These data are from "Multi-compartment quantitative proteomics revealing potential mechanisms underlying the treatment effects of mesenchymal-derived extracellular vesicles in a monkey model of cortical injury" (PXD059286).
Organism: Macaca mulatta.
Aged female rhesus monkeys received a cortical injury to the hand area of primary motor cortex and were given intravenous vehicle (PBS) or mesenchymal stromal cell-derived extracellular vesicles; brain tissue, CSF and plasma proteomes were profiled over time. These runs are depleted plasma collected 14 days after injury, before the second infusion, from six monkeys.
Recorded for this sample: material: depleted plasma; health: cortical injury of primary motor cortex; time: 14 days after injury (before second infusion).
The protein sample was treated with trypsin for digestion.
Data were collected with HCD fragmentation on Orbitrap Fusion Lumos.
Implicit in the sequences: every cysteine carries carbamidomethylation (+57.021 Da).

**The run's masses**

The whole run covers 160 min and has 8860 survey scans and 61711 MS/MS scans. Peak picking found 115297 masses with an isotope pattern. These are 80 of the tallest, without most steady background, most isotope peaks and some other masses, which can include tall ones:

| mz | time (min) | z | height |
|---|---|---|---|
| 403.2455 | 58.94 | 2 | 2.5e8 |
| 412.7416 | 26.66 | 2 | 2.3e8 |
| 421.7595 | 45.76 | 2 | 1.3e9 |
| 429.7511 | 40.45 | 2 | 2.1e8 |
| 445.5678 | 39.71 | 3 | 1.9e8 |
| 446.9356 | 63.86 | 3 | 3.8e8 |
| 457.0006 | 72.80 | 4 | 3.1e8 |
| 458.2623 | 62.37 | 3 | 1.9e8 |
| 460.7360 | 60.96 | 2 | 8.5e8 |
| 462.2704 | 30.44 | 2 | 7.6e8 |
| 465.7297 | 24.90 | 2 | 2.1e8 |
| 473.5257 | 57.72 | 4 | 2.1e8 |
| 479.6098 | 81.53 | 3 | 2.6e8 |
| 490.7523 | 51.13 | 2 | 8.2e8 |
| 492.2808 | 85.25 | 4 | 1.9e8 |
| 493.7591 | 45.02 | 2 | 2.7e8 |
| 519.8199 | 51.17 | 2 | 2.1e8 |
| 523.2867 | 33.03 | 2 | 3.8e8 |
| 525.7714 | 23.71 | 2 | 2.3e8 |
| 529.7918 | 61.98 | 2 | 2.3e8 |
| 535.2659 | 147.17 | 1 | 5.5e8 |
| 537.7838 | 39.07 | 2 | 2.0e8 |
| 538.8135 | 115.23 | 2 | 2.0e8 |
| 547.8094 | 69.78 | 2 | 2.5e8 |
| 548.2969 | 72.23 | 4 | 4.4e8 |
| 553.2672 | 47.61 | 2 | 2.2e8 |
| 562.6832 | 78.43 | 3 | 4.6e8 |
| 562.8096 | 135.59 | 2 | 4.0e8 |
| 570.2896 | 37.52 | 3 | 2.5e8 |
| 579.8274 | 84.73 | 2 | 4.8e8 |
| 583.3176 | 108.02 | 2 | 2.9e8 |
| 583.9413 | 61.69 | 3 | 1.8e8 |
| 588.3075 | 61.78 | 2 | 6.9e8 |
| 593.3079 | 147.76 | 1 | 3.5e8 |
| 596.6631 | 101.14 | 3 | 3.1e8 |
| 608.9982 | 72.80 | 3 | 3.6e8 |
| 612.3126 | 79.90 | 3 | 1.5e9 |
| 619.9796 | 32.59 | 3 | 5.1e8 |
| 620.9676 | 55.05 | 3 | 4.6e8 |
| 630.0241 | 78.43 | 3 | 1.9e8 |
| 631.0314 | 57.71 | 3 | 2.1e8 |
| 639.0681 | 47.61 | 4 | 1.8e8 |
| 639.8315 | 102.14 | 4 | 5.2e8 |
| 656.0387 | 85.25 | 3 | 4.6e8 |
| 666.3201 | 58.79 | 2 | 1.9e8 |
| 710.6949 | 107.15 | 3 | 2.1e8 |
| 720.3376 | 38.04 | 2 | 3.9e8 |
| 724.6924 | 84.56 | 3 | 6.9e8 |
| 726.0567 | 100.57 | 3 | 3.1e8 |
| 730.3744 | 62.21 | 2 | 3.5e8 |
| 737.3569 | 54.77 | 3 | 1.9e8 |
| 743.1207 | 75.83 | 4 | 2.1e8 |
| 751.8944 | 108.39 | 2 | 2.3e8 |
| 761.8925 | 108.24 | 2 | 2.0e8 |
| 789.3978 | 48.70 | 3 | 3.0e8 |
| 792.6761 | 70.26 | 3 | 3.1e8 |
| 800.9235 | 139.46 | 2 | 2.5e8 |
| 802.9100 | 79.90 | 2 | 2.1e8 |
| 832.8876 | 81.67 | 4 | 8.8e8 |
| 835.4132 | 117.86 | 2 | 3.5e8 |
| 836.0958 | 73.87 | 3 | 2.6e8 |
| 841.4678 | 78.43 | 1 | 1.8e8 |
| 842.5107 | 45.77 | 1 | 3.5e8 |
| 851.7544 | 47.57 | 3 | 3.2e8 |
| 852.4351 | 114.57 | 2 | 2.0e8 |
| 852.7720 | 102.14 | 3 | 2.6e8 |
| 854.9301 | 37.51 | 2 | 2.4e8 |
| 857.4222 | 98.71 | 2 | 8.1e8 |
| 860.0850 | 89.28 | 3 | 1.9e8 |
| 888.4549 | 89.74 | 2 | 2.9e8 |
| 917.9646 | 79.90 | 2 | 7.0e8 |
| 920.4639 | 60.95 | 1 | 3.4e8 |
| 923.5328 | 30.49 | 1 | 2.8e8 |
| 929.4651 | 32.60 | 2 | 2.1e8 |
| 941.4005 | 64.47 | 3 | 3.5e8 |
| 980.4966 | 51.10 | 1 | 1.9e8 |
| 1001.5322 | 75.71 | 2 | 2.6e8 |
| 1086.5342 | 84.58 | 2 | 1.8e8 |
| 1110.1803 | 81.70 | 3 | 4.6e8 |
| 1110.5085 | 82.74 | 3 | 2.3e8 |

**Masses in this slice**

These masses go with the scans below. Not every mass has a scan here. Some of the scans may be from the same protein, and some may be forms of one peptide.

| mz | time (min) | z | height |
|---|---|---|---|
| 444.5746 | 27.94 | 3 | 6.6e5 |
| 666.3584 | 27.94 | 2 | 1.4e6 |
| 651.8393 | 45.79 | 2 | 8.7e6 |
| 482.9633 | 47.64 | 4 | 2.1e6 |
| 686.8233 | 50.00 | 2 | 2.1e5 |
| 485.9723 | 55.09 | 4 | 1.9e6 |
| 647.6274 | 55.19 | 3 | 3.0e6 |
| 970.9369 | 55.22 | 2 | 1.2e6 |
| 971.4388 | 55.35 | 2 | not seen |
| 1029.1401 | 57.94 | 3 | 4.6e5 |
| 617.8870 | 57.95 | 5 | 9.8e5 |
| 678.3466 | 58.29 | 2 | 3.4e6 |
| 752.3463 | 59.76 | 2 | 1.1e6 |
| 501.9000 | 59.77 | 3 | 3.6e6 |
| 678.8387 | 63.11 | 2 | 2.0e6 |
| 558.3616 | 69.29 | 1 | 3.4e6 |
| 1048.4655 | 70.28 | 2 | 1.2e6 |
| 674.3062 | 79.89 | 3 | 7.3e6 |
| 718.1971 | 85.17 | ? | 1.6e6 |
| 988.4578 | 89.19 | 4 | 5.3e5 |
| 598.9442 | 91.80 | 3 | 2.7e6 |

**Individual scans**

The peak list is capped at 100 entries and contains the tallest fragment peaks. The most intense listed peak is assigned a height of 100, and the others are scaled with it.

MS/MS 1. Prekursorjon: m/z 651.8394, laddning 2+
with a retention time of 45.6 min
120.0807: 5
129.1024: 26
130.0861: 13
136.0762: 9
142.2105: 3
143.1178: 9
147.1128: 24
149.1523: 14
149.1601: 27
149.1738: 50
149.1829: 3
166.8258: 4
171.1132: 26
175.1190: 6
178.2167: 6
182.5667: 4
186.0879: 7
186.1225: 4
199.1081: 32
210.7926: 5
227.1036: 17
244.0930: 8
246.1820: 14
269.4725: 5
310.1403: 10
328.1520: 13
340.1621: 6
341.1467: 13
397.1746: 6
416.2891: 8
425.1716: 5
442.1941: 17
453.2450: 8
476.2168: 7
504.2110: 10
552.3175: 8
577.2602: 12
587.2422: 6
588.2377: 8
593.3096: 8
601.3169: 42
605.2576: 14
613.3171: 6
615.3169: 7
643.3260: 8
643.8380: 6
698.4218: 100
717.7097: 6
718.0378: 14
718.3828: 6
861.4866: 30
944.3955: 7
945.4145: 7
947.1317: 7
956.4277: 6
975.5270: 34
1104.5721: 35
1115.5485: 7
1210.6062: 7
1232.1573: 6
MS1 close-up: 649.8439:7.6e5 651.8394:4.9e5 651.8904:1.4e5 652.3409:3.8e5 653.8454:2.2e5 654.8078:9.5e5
Call: TPENYPNAGLVK
Probability correct: 99%
Protein: Apolipoprotein(a) (LPA, P14417)
Peak annotations: y(1)-H2O (129.1024) | y(1)-NH3 (130.0861) | immonium Y (136.0762) | y(1) (147.1128) | a(2) (171.1132) | int(NA) (186.0879) | b(2) (199.1081) | int(PE) (227.1036) | int(EN) (244.0930) | y(2) (246.1820) | b(3)-H2O (310.1403) | b(3) (328.1520) | int(PNAG) (340.1621) | int(PEN) (341.1467) | y(4) (416.2891) | b(4)-NH3 (425.1716) | b(4) (442.1941) | int(PNAGL) (453.2450) | int(PENY) (504.2110) | int(PNAGLV) (552.3175) | a(5) (577.2602) | b(5)-H2O (587.2422) | b(5)-NH3 (588.2377) | y(11) 2+ (601.3169) | b(5) (605.2576) | p-NH3 2+ (643.3260) | y(7) (698.4218) | y(8) (861.4866) | y(9) (975.5270) | y(10) (1104.5721)

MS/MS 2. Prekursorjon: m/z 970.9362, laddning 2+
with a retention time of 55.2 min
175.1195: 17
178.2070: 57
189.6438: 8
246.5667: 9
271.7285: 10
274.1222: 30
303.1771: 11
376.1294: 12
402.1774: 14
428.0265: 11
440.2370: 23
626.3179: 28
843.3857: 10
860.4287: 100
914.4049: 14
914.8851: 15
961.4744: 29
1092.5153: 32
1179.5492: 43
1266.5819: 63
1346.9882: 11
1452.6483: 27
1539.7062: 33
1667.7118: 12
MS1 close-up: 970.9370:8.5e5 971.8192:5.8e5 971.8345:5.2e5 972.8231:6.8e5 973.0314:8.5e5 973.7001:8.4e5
Call: ICQSWSSMTPHWHQR
Probability correct: 99%
Protein: Apolipoprotein(a) (LPA, P14417)
Peak annotations: y(1) (175.1195) | b(2) (274.1222) | y(2) (303.1771) | int(CQS) (376.1294) | b(3) (402.1774) | y(3) (440.2370) | y(4) (626.3179) | y(6) (860.4287) | y(14) 2+ (914.4049) | y(7) (961.4744) | y(8) (1092.5153) | y(9) (1179.5492) | y(10) (1266.5819) | y(11) (1452.6483) | y(12) (1539.7062)

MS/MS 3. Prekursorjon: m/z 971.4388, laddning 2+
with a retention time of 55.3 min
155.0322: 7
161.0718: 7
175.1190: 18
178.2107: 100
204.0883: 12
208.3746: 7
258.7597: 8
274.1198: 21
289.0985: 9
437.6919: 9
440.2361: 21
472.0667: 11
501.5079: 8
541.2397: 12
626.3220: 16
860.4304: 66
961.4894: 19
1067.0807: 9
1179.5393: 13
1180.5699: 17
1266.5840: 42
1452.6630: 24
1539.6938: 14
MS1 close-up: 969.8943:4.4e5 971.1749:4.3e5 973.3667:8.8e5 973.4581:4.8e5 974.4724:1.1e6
Call: ICQSWSSMTPHWHQR via the M+1 peak
Probability correct: 99%
Protein: Apolipoprotein(a) (LPA, P14417)
Peak annotations: y(1) (175.1190) | b(2) (274.1198) | int(CQ) (289.0985) | y(3) (440.2361) | y(4) (626.3220) | y(6) (860.4304) | y(7) (961.4894) | y(9) (1179.5393) | y(10) (1266.5840) | y(11) (1452.6630) | y(12) (1539.6938)

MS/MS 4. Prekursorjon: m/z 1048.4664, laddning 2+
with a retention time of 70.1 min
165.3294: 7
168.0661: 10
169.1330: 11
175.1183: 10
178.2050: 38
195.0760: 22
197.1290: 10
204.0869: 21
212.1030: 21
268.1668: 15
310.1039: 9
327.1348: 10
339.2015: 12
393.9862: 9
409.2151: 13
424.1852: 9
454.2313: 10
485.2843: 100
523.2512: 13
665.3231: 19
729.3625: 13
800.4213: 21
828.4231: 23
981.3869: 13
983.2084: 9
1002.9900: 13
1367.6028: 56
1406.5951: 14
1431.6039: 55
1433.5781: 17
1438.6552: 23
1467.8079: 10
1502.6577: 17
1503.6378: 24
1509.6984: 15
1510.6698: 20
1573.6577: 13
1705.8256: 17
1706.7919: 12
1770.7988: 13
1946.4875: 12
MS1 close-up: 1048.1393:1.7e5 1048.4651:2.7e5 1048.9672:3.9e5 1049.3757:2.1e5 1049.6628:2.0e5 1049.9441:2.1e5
Call: NPDPVAAPYCYTM(ox)DPNVR
Probability correct: 90%
Protein: Apolipoprotein(a) (LPA, P14417)
Peak annotations: y(1) (175.1183) | b(2)-NH3 (195.0760) | b(2) (212.1030) | int(PVA) (268.1668) | b(3)-NH3 (310.1039) | b(3) (327.1348) | int(PVAA) (339.2015) | b(4) (424.1852) | y(4) (485.2843) | b(5) (523.2512) | b(7) (665.3231) | y(11)-CH4SO (1367.6028) | y(11) (1431.6039) | y(12) (1502.6577) | y(13) (1573.6577)

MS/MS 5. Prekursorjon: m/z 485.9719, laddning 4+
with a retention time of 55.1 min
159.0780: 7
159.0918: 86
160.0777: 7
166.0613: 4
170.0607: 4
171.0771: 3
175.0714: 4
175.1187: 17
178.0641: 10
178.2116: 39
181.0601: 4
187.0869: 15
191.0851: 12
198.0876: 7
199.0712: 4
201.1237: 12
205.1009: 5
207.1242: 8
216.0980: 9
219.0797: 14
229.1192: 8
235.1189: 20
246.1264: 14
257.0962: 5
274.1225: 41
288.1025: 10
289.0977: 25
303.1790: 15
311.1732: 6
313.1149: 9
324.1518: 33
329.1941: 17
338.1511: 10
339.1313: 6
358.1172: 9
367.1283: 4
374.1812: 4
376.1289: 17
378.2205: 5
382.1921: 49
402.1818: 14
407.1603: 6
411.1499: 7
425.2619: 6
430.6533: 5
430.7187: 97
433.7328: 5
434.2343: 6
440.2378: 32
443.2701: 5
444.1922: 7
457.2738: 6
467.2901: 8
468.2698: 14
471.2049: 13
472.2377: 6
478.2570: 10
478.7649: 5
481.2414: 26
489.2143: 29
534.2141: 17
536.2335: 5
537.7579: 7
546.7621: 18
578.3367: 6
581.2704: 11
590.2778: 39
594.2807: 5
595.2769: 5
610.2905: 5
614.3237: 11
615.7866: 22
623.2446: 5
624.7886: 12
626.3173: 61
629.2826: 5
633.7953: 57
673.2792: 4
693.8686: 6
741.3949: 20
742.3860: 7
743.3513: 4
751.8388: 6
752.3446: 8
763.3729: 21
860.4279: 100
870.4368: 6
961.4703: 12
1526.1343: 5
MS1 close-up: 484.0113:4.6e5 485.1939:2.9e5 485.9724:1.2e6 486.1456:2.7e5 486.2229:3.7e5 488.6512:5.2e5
The same neutral mass as scan 2, at another charge and at about the same time. Shared peaks include scan 2's b(2), b(3), y(1), y(2), y(3), y(4), y(6) and y(7).
Call: ICQSWSSMTPHWHQR
Probability correct: 99%
Protein: Apolipoprotein(a) (LPA, P14417)
Peak annotations: immonium W (159.0918) | int(SS) (175.0714) | y(1) (175.1187) | int(SM-CO) (191.0851) | int(QS-H2O) (198.0876) | int(PH-CO) (207.1242) | int(QS) (216.0980) | int(SM) (219.0797) | int(PH) (235.1189) | a(2) (246.1264) | b(2) (274.1225) | int(CQ) (289.0977) | y(2) (303.1790) | int(CQS-H2O) (358.1172) | int(CQS) (376.1289) | y(5) 2+ (382.1921) | b(3) (402.1818) | int(SSMT) (407.1603) | y(6) 2+ (430.7187) | y(3) (440.2378) | b(4)-H2O (471.2049) | y(7)-H2O 2+ (472.2377) | y(7) 2+ (481.2414) | b(4) (489.2143) | y(8)-H2O 2+ (537.7579) | y(8) 2+ (546.7621) | y(9)-H2O 2+ (581.2704) | y(9) 2+ (590.2778) | y(10)-H2O 2+ (624.7886) | y(4) (626.3173) | y(10) 2+ (633.7953) | y(5) (763.3729) | y(6) (860.4279) | y(7) (961.4703)

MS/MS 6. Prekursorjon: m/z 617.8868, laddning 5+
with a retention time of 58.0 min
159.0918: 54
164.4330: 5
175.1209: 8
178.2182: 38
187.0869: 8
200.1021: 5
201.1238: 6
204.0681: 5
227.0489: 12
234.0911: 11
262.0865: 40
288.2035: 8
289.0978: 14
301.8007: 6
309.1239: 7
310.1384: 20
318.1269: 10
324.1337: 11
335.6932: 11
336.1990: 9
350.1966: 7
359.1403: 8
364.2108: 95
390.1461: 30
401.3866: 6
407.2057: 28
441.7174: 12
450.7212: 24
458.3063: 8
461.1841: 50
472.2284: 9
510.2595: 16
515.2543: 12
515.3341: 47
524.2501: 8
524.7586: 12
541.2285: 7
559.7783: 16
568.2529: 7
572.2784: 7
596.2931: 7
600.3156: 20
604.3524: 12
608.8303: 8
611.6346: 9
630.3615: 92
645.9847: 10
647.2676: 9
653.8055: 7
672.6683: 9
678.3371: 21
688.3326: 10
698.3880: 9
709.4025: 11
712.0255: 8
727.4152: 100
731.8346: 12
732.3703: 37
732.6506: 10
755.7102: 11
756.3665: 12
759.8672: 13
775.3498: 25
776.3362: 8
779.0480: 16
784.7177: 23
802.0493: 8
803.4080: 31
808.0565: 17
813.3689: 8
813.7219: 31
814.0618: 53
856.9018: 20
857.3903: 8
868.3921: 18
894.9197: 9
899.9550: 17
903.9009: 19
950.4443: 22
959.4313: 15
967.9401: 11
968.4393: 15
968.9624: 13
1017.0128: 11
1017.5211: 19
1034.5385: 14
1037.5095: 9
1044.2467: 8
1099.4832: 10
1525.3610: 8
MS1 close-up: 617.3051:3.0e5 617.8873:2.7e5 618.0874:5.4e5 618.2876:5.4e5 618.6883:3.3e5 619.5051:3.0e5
Call: TCQAWSSMTPHSHSRTPENYPN(deam)GGLIR
Probability correct: 99%
Protein: Apolipoprotein(a) (LPA, P14417)
Peak annotations: immonium W (159.0918) | y(1) (175.1209) | a(2) (234.0911) | b(2) (262.0865) | y(2) (288.2035) | int(CQ) (289.0978) | y(7) 2+ (364.2108) | b(3) (390.1461) | y(4) (458.3063) | b(4) (461.1841) | y(5) (515.3341) | y(6) (630.3615) | y(17) 3+ (645.9847) | b(5) (647.2676) | y(18) 3+ (678.3371) | y(19) 3+ (712.0255) | y(7) (727.4152) | b(19) 3+ (732.6506) | y(20) 3+ (755.7102) | y(21) 3+ (784.7177) | y(22) 3+ (813.7219) | y(22) 3+ M+1 (814.0618) | y(16) 2+ (899.9550) | b(17)-H2O 2+ (967.9401) | b(17)-NH3 2+ (968.4393) | y(18) 2+ (1017.0128) | y(18) 2+ M+1 (1017.5211)

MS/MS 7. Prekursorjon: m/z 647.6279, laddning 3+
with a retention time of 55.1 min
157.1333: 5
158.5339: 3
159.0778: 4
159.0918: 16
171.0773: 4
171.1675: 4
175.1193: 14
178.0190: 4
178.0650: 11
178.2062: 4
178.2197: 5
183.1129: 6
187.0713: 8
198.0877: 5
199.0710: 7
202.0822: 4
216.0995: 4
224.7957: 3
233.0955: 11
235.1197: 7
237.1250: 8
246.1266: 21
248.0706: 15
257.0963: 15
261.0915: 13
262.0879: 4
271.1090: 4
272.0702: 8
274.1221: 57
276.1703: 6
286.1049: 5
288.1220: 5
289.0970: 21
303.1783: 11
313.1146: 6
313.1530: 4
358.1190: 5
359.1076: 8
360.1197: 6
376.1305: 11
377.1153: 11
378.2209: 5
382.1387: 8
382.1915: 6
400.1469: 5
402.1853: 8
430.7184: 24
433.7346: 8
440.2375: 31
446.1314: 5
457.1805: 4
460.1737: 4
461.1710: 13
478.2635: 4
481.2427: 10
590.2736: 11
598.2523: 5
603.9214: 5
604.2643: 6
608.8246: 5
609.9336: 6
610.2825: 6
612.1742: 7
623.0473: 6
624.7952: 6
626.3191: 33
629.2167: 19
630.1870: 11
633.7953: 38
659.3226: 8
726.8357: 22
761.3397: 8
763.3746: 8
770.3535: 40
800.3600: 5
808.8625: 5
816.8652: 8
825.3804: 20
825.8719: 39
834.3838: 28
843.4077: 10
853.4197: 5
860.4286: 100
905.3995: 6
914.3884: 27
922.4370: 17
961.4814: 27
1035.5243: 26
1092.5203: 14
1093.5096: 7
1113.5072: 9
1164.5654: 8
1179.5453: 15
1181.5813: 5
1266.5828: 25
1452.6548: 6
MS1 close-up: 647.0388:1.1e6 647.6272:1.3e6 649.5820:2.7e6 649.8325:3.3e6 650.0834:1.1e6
Same neutral mass as scan 5, at another charge and at about the same time. Recurring here: that scan's y(5), y(5) 2+, y(6), y(6) 2+, y(7), y(7) 2+, y(9) 2+ and y(10) 2+.
Call: ICQSWSSMTPHWHQR
Probability correct: 99%
Protein: Apolipoprotein(a) (LPA, P14417)
Peak annotations: immonium W (159.0918) | y(1) (175.1193) | int(QS-H2O) (198.0877) | int(QS) (216.0995) | int(MT) (233.0955) | int(PH) (235.1197) | a(2) (246.1266) | b(2) (274.1221) | int(CQ) (289.0970) | y(2) (303.1783) | int(CQS-H2O) (358.1190) | int(CQS) (376.1305) | y(5) 2+ (382.1915) | b(3) (402.1853) | y(6) 2+ (430.7184) | y(3) (440.2375) | y(7) 2+ (481.2427) | y(9) 2+ (590.2736) | y(14) 3+ (609.9336) | y(10)-H2O 2+ (624.7952) | y(4) (626.3191) | y(10) 2+ (633.7953) | y(11) 2+ (726.8357) | y(12)-H2O 2+ (761.3397) | y(5) (763.3746) | y(12) 2+ (770.3535) | y(13)-H2O 2+ (825.3804) | y(13)-NH3 2+ (825.8719) | y(13) 2+ (834.3838) | y(6)-NH3 (843.4077) | y(6) (860.4286) | y(14)-H2O 2+ (905.3995) | y(14) 2+ (914.3884) | y(7) (961.4814) | y(8) (1092.5203) | y(9) (1179.5453) | y(10) (1266.5828) | y(11) (1452.6548)

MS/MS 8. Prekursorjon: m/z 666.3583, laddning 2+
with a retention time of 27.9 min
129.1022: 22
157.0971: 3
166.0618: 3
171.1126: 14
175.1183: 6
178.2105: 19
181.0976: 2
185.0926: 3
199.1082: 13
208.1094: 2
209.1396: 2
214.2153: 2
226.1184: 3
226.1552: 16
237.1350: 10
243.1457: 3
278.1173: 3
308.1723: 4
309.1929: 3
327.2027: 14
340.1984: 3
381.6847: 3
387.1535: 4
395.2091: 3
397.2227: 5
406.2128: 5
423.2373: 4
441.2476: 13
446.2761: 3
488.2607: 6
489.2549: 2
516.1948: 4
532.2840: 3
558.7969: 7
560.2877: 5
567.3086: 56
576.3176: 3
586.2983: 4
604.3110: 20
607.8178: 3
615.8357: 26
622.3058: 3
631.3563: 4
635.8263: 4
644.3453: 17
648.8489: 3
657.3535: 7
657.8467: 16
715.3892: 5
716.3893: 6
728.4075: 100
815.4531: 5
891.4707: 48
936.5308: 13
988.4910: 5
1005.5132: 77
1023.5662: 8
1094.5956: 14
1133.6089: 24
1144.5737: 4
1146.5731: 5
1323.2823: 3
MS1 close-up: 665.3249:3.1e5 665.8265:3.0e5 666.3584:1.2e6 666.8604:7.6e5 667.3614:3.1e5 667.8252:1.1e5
Call: TPKNYPNAGLTR
Probability correct: 99%
Protein: Apolipoprotein(a) (LPA, P14417)
Peak annotations: a(2) (171.1126) | y(1) (175.1183) | b(2)-H2O (181.0976) | b(2) (199.1082) | int(PK) (226.1552) | int(KN) (243.1457) | b(3)-H2O (309.1929) | b(3) (327.2027) | int(PKN) (340.1984) | int(KNY) (406.2128) | b(4)-H2O (423.2373) | b(4) (441.2476) | y(4) (446.2761) | y(10)-NH3 2+ (558.7969) | y(10) 2+ (567.3086) | a(5) (576.3176) | b(5)-H2O (586.2983) | b(5) (604.3110) | y(11) 2+ (615.8357) | y(6) (631.3563) | p-H2O 2+ (657.3535) | p-NH3 2+ (657.8467) | y(7) (728.4075) | y(8) (891.4707) | y(9)-NH3 (988.4910) | y(9) (1005.5132) | y(10) (1133.6089)

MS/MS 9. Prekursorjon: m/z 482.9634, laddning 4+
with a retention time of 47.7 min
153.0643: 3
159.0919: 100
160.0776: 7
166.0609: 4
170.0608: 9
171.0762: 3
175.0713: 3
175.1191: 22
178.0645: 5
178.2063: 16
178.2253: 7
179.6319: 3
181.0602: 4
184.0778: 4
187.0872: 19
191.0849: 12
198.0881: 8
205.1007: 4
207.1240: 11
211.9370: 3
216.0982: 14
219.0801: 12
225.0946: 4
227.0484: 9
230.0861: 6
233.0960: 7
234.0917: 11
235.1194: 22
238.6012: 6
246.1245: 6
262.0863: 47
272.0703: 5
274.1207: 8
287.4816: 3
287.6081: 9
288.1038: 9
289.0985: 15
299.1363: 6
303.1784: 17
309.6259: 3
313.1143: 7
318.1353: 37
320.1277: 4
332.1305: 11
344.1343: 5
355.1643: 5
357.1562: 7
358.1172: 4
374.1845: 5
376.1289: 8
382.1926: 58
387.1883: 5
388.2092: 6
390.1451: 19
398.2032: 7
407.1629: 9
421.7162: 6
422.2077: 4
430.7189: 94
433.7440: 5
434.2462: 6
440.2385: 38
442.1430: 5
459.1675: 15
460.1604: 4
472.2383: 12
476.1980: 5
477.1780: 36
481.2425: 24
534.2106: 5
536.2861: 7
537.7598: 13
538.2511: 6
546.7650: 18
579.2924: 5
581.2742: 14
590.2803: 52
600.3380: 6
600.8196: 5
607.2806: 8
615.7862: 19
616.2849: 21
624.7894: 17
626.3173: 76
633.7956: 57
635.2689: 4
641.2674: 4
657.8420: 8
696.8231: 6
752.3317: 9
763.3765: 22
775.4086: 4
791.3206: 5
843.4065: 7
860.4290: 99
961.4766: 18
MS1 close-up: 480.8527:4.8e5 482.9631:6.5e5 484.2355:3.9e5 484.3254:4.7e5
Call: TCQSWSSMTPHWHQR
Probability correct: 99%
Protein: Apolipoprotein(a) (LPA, P14417)
Peak annotations: immonium W (159.0919) | int(SS) (175.0713) | y(1) (175.1191) | int(SM-CO) (191.0849) | int(QS-H2O) (198.0881) | int(MT-CO) (205.1007) | int(PH-CO) (207.1240) | int(QS) (216.0982) | int(SM) (219.0801) | int(MT) (233.0960) | a(2) (234.0917) | int(PH) (235.1194) | int(SW-CO) (246.1245) | b(2) (262.0863) | int(SW) (274.1207) | y(6) 3+ (287.4816) | int(CQ) (289.0985) | y(2) (303.1784) | int(SMT) (320.1277) | int(CQS-H2O) (358.1172) | int(CQS) (376.1289) | y(5) 2+ (382.1926) | b(3) (390.1451) | int(SSMT) (407.1629) | y(6)-NH3 2+ (422.2077) | y(6) 2+ (430.7189) | y(3) (440.2385) | b(4)-H2O (459.1675) | y(7)-H2O 2+ (472.2383) | b(4) (477.1780) | y(7) 2+ (481.2425) | y(8)-H2O 2+ (537.7598) | y(8)-NH3 2+ (538.2511) | y(8) 2+ (546.7650) | y(9)-H2O 2+ (581.2742) | y(9) 2+ (590.2803) | y(10)-H2O 2+ (624.7894) | y(4) (626.3173) | y(10) 2+ (633.7956) | y(5) (763.3765) | y(6)-NH3 (843.4065) | y(6) (860.4290) | y(7) (961.4766)

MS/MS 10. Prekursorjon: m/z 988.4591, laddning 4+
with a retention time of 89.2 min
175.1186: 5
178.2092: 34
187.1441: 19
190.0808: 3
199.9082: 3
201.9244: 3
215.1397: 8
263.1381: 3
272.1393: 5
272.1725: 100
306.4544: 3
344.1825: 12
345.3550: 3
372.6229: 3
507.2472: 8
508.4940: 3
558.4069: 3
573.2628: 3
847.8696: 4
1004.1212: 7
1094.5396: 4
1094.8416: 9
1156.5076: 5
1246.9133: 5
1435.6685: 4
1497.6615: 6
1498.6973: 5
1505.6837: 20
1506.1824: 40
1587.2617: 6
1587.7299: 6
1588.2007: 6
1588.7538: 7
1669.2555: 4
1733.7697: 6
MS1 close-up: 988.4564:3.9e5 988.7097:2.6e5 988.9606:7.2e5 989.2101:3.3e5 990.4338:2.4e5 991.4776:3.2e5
Call: TIEYYPNGGLTKNYCRNPDAEIRPWCYTMDPR
Probability correct: 60%
Protein: Apolipoprotein(a) (LPA, P14417), if the peptide is right
Peak annotations: y(1) (175.1186) | a(2) (187.1441) | b(2) (215.1397) | y(2) (272.1725) | b(3) (344.1825) | b(4) (507.2472) | y(24)-NH3 2+ (1498.6973)

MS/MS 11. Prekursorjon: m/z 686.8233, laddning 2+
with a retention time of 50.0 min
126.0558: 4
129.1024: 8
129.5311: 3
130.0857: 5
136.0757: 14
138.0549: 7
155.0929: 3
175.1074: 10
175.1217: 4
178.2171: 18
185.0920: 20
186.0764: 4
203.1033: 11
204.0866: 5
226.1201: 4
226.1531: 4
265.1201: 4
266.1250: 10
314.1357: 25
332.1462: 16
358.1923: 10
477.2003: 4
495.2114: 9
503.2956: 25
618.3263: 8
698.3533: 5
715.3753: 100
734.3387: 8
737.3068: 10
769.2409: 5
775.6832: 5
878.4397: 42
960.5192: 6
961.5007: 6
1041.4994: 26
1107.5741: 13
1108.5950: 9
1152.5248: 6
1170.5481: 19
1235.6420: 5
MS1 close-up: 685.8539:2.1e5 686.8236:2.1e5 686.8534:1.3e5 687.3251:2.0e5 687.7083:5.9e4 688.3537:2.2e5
Call: TTEYYPDGGLTR
Probability correct: 99%
Protein: Apolipoprotein(a) (LPA, P14417)
Peak annotations: immonium Y (136.0757) | a(2) (175.1074) | y(1) (175.1217) | b(2)-H2O (185.0920) | b(2) (203.1033) | b(3)-H2O (314.1357) | b(3) (332.1462) | y(7) 2+ (358.1923) | b(4)-H2O (477.2003) | b(4) (495.2114) | y(5) (503.2956) | y(6) (618.3263) | y(7)-NH3 (698.3533) | y(7) (715.3753) | y(8) (878.4397) | y(9) (1041.4994) | y(10) (1170.5481)

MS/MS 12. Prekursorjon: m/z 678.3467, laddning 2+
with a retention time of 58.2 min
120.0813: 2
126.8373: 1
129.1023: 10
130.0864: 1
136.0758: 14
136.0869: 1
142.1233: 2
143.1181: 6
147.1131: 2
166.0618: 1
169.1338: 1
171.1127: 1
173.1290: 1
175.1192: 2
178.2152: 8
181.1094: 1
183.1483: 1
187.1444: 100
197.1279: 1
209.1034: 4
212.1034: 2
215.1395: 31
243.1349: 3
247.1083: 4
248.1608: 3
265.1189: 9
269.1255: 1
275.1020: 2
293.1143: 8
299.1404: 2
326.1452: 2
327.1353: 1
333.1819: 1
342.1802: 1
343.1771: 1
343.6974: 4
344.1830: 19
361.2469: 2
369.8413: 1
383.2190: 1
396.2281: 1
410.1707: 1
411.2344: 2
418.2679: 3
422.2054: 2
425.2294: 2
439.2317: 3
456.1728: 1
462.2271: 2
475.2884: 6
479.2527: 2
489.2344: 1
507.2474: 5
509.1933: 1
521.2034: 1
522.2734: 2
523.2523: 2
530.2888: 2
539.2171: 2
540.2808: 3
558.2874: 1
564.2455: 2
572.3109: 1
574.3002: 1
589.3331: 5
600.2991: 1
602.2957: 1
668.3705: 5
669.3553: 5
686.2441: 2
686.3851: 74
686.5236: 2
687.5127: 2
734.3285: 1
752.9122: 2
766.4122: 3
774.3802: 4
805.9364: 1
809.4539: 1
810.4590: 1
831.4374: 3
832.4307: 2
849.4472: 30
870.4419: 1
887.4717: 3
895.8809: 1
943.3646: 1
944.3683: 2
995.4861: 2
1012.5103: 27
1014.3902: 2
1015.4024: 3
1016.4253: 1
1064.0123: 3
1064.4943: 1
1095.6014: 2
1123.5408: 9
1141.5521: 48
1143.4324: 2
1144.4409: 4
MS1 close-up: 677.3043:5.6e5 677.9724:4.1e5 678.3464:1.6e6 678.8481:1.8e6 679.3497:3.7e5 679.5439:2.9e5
Call: TIEYYPNGGLTK
Probability correct: 99%
Protein: Apolipoprotein(a) (LPA, P14417)
Peak annotations: y(1)-H2O (129.1023) | y(1)-NH3 (130.0864) | immonium Y (136.0758) | int(GL-CO) (143.1181) | y(1) (147.1131) | int(GL) (171.1127) | a(2) (187.1444) | b(2)-H2O (197.1279) | int(PN) (212.1034) | b(2) (215.1395) | int(IE) (243.1349) | y(2) (248.1608) | int(EY-CO) (265.1189) | int(PNG) (269.1255) | int(EY-H2O) (275.1020) | int(EY) (293.1143) | int(YY-CO) (299.1404) | int(PNGG) (326.1452) | int(YY) (327.1353) | int(NGGL) (342.1802) | y(7) 2+ (343.6974) | b(3) (344.1830) | y(3) (361.2469) | y(4) (418.2679) | y(8) 2+ (425.2294) | int(PNGGL) (439.2317) | y(5) (475.2884) | a(4) (479.2527) | b(4)-H2O (489.2344) | b(4) (507.2474) | int(PNGGLT) (540.2808) | y(6)-NH3 (572.3109) | y(6) (589.3331) | y(7)-H2O (668.3705) | y(7)-NH3 (669.3553) | y(7) (686.3851) | y(8)-H2O (831.4374) | y(8)-NH3 (832.4307) | y(8) (849.4472) | y(9)-NH3 (995.4861) | y(9) (1012.5103) | y(10)-H2O (1123.5408) | y(10) (1141.5521)

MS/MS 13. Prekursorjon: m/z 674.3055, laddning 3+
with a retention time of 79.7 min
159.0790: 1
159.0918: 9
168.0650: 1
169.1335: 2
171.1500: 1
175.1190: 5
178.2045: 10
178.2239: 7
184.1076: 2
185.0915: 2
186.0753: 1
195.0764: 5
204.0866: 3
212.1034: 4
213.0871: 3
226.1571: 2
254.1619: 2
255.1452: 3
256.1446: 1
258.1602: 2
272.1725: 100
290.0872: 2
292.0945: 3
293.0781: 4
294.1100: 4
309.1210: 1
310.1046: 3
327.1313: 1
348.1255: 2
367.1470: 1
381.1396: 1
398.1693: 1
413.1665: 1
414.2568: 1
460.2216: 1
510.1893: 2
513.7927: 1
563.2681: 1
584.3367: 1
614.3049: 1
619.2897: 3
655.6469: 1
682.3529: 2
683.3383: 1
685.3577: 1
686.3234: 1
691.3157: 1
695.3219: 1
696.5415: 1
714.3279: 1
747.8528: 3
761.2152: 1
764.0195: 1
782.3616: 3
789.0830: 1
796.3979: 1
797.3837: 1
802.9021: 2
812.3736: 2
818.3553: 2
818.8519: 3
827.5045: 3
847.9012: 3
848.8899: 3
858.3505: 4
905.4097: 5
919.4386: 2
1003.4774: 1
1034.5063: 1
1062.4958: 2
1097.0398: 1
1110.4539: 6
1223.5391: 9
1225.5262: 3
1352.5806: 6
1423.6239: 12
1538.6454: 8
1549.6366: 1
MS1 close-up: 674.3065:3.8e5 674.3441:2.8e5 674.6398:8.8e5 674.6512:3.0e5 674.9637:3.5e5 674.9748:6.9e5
Call: NPDAEIRPWCYTMDPR
Probability correct: 99%
Protein: Apolipoprotein(a) (LPA, P14417)
Peak annotations: immonium W (159.0918) | y(1) (175.1190) | a(2) (184.1076) | int(PD-CO) (185.0915) | b(2)-NH3 (195.0764) | b(2) (212.1034) | int(PD) (213.0871) | y(2)-H2O (254.1619) | y(2)-NH3 (255.1452) | y(2) (272.1725) | b(3)-H2O (309.1210) | b(3)-NH3 (310.1046) | b(3) (327.1313) | int(TMD) (348.1255) | b(4)-NH3 (381.1396) | b(4) (398.1693) | int(PDAE) (413.1665) | b(5)-NH3 (510.1893) | y(5) (619.2897) | int(PDAEIR) (682.3529) | y(10) 2+ (691.3157) | y(11) 2+ (747.8528) | y(6) (782.3616) | b(7) (796.3979) | y(12) 2+ (812.3736) | y(13) 2+ (847.9012) | y(14) 2+ (905.4097) | b(9)-NH3 (1062.4958) | y(8)-H2O (1110.4539) | y(9) (1225.5262)

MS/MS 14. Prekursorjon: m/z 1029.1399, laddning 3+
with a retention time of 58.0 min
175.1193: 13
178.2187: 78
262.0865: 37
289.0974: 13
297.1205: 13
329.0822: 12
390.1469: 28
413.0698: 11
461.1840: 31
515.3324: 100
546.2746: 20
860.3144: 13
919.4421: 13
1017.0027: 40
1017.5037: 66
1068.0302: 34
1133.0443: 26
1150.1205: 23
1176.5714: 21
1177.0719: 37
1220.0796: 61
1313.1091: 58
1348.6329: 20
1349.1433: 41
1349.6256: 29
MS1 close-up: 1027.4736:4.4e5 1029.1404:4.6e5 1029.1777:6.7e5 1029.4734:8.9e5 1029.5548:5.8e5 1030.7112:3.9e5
The same neutral mass as scan 6, at another charge and at about the same time. Shared peaks include scan 6's b(2), b(3), b(4), y(1), y(5) and y(18) 2+.
Call: TCQAWSSMTPHSHSRTPENYPN(deam)GGLIR
Probability correct: 90%
Protein: Apolipoprotein(a) (LPA, P14417)
Peak annotations: y(1) (175.1193) | b(2) (262.0865) | int(CQ) (289.0974) | b(3) (390.1469) | b(4) (461.1840) | y(5) (515.3324) | y(18) 2+ (1017.0027) | y(18) 2+ M+1 (1017.5037) | y(20) 2+ (1133.0443) | y(21) 2+ (1176.5714) | y(21) 2+ M+1 (1177.0719) | y(22) 2+ (1220.0796) | y(23) 2+ (1313.1091) | y(24) 2+ (1348.6329) | y(24) 2+ M+1 (1349.1433)

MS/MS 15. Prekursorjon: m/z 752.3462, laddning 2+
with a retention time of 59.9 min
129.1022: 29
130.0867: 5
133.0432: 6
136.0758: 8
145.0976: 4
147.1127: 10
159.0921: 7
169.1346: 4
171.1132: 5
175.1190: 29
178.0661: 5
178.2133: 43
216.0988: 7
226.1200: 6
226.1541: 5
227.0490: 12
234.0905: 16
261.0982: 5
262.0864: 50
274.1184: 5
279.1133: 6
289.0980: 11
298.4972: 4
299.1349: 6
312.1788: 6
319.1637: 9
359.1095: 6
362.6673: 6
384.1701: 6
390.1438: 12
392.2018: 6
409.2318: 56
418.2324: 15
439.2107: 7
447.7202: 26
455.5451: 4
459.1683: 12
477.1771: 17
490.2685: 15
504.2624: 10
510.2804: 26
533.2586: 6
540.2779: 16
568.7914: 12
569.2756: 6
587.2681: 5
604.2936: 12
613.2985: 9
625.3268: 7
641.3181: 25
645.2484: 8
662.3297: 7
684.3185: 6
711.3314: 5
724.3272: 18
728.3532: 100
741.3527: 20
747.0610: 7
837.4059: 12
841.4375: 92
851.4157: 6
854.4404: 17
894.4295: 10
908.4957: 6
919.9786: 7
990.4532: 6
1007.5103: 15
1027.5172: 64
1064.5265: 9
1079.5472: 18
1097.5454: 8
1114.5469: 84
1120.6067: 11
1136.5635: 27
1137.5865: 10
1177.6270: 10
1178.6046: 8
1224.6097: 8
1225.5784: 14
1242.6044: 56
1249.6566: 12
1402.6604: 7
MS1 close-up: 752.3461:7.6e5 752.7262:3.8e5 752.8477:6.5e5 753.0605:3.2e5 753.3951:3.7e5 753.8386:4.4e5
Call: TCQSWLSMTPHR
Probability correct: 99%
Protein: Apolipoprotein(a) (LPA, P14417)
Peak annotations: immonium C(cam) (133.0432) | immonium W (159.0921) | y(1) (175.1190) | int(QS) (216.0988) | a(2) (234.0905) | b(2) (262.0864) | int(SW) (274.1184) | int(CQ) (289.0980) | y(2) (312.1788) | b(3) (390.1438) | y(3)-NH3 (392.2018) | y(3) (409.2318) | b(4)-H2O (459.1683) | b(4) (477.1771) | y(4) (510.2804) | y(10)-NH3 2+ (613.2985) | y(5) (641.3181) | b(5)-H2O (645.2484) | y(6)-NH3 (711.3314) | y(6) (728.3532) | y(7) (841.4375) | y(8) (1027.5172) | y(9) (1114.5469) | y(10)-NH3 (1225.5784) | y(10) (1242.6044)
Probable co-eluting peptide: KAEEEHLGILGPQLHADVGDK [z=3] - y(1) (147.1127) | y(3) (319.1637) | y(4) (418.2324) | y(5) (533.2586) | b(5) (587.2681) | y(6) (604.2936) | b(6) (724.3272) | y(7) (741.3527) | y(8) (854.4404) | b(8) (894.4295) | y(10) (1079.5472) | b(10) (1120.6067) | b(11) (1177.6270) | y(12) (1249.6566)

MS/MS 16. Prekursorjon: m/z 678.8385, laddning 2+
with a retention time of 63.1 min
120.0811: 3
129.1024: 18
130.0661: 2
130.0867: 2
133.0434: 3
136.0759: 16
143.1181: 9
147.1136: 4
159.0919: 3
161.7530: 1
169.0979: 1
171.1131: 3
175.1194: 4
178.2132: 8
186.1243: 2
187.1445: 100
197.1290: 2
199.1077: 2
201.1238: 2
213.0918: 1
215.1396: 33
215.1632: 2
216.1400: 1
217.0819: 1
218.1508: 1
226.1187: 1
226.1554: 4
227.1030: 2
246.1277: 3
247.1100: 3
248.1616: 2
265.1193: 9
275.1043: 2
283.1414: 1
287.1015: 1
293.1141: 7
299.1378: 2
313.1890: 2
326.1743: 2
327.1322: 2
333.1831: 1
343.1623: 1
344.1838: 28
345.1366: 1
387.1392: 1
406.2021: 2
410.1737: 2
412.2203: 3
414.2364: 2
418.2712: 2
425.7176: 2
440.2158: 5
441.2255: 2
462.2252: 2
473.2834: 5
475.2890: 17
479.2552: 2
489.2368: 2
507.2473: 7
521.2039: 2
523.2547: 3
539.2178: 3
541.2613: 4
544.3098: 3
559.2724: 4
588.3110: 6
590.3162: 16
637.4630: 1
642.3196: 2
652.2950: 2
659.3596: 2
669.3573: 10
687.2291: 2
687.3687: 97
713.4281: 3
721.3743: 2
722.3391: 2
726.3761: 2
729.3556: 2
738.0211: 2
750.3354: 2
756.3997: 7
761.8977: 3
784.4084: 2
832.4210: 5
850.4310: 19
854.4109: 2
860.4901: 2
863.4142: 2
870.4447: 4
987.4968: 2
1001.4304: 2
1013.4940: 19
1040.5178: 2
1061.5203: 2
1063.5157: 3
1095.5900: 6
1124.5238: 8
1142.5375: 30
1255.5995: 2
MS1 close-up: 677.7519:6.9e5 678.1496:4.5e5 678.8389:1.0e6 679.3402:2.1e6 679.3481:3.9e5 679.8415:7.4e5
Against scan 12, this peptide measures about 0.98 Da heavier. The peaks in common include scan 12's b(2), b(3), b(4), y(1), y(2), y(4) and y(5). Shifted by that mass, divided by the ion's charge: that scan's y(6) to 590.3162, y(7) to 687.3687, y(8) to 850.4310, y(8) 2+ to 425.7176, y(9) to 1013.4940.
Call: TIEYYPN(deam)GGLTK
Probability correct: 99%
Protein: Apolipoprotein(a) (LPA, P14417)
Peak annotations: y(1)-H2O (129.1024) | y(1)-NH3 (130.0867) | immonium Y (136.0759) | int(GL-CO) (143.1181) | y(1) (147.1136) | int(GL) (171.1131) | a(2) (187.1445) | b(2)-H2O (197.1290) | b(2) (215.1396) | y(2) (248.1616) | int(EY-CO) (265.1193) | int(EY-H2O) (275.1043) | int(EY) (293.1141) | int(YY-CO) (299.1378) | b(3)-H2O (326.1743) | int(YY) (327.1322) | int(N(deam)GGL) (343.1623) | b(3) (344.1838) | y(4) (418.2712) | y(8) 2+ (425.7176) | int(PN(deam)GGL) (440.2158) | y(5) (475.2890) | a(4) (479.2552) | b(4)-H2O (489.2368) | b(4) (507.2473) | int(YYPN(deam)) (539.2178) | int(PN(deam)GGLT) (541.2613) | y(6) (590.3162) | b(5)-H2O (652.2950) | y(7)-H2O (669.3573) | y(7) (687.3687) | y(8)-H2O (832.4210) | y(8) (850.4310) | y(9) (1013.4940) | y(10)-H2O (1124.5238) | y(10) (1142.5375)

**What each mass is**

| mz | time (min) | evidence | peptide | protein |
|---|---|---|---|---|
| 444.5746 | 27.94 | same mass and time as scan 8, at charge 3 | TPKNYPNAGLTR | LPA |
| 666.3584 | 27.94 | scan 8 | TPKNYPNAGLTR | LPA |
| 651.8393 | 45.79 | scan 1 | TPENYPNAGLVK | LPA |
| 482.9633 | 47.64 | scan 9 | TCQSWSSMTPHWHQR | LPA |
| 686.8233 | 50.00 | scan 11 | TTEYYPDGGLTR | LPA |
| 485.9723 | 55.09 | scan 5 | ICQSWSSMTPHWHQR | LPA |
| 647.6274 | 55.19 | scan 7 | ICQSWSSMTPHWHQR | LPA |
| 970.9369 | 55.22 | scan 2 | ICQSWSSMTPHWHQR | LPA |
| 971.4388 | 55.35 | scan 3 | ICQSWSSMTPHWHQR via the M+1 peak | LPA |
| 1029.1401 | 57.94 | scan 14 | TCQAWSSMTPHSHSRTPENYPN(deam)GGLIR | LPA |
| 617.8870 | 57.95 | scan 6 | TCQAWSSMTPHSHSRTPENYPN(deam)GGLIR | LPA |
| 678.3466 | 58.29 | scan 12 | TIEYYPNGGLTK | LPA |
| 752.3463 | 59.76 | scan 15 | TCQSWLSMTPHR | LPA |
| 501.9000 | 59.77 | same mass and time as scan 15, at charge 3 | TCQSWLSMTPHR | LPA |
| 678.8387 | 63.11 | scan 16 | TIEYYPN(deam)GGLTK | LPA |
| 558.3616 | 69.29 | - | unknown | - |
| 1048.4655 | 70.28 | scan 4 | NPDPVAAPYCYTM(ox)DPNVR | LPA |
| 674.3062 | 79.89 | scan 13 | NPDAEIRPWCYTMDPR | LPA |
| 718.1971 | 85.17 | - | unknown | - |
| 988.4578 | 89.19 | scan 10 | TIEYYPNGGLTKNYCRNPDAEIRPWCYTMDPR (uncertain) | LPA, if the peptide is right |
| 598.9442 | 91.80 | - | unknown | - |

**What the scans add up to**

- Scans 1, 2, 3, 4, 5, 6, 7, 8, 9, 11, 12, 13, 14, 15 and 16: 10 peptides of Apolipoprotein(a) (LPA, P14417). These scans cover residues 70-96, 101-118, 427-438, 541-552, 640-666, 746-772, 777-792 and 860-871 of its 1420 residues. Scan 10 may belong here too.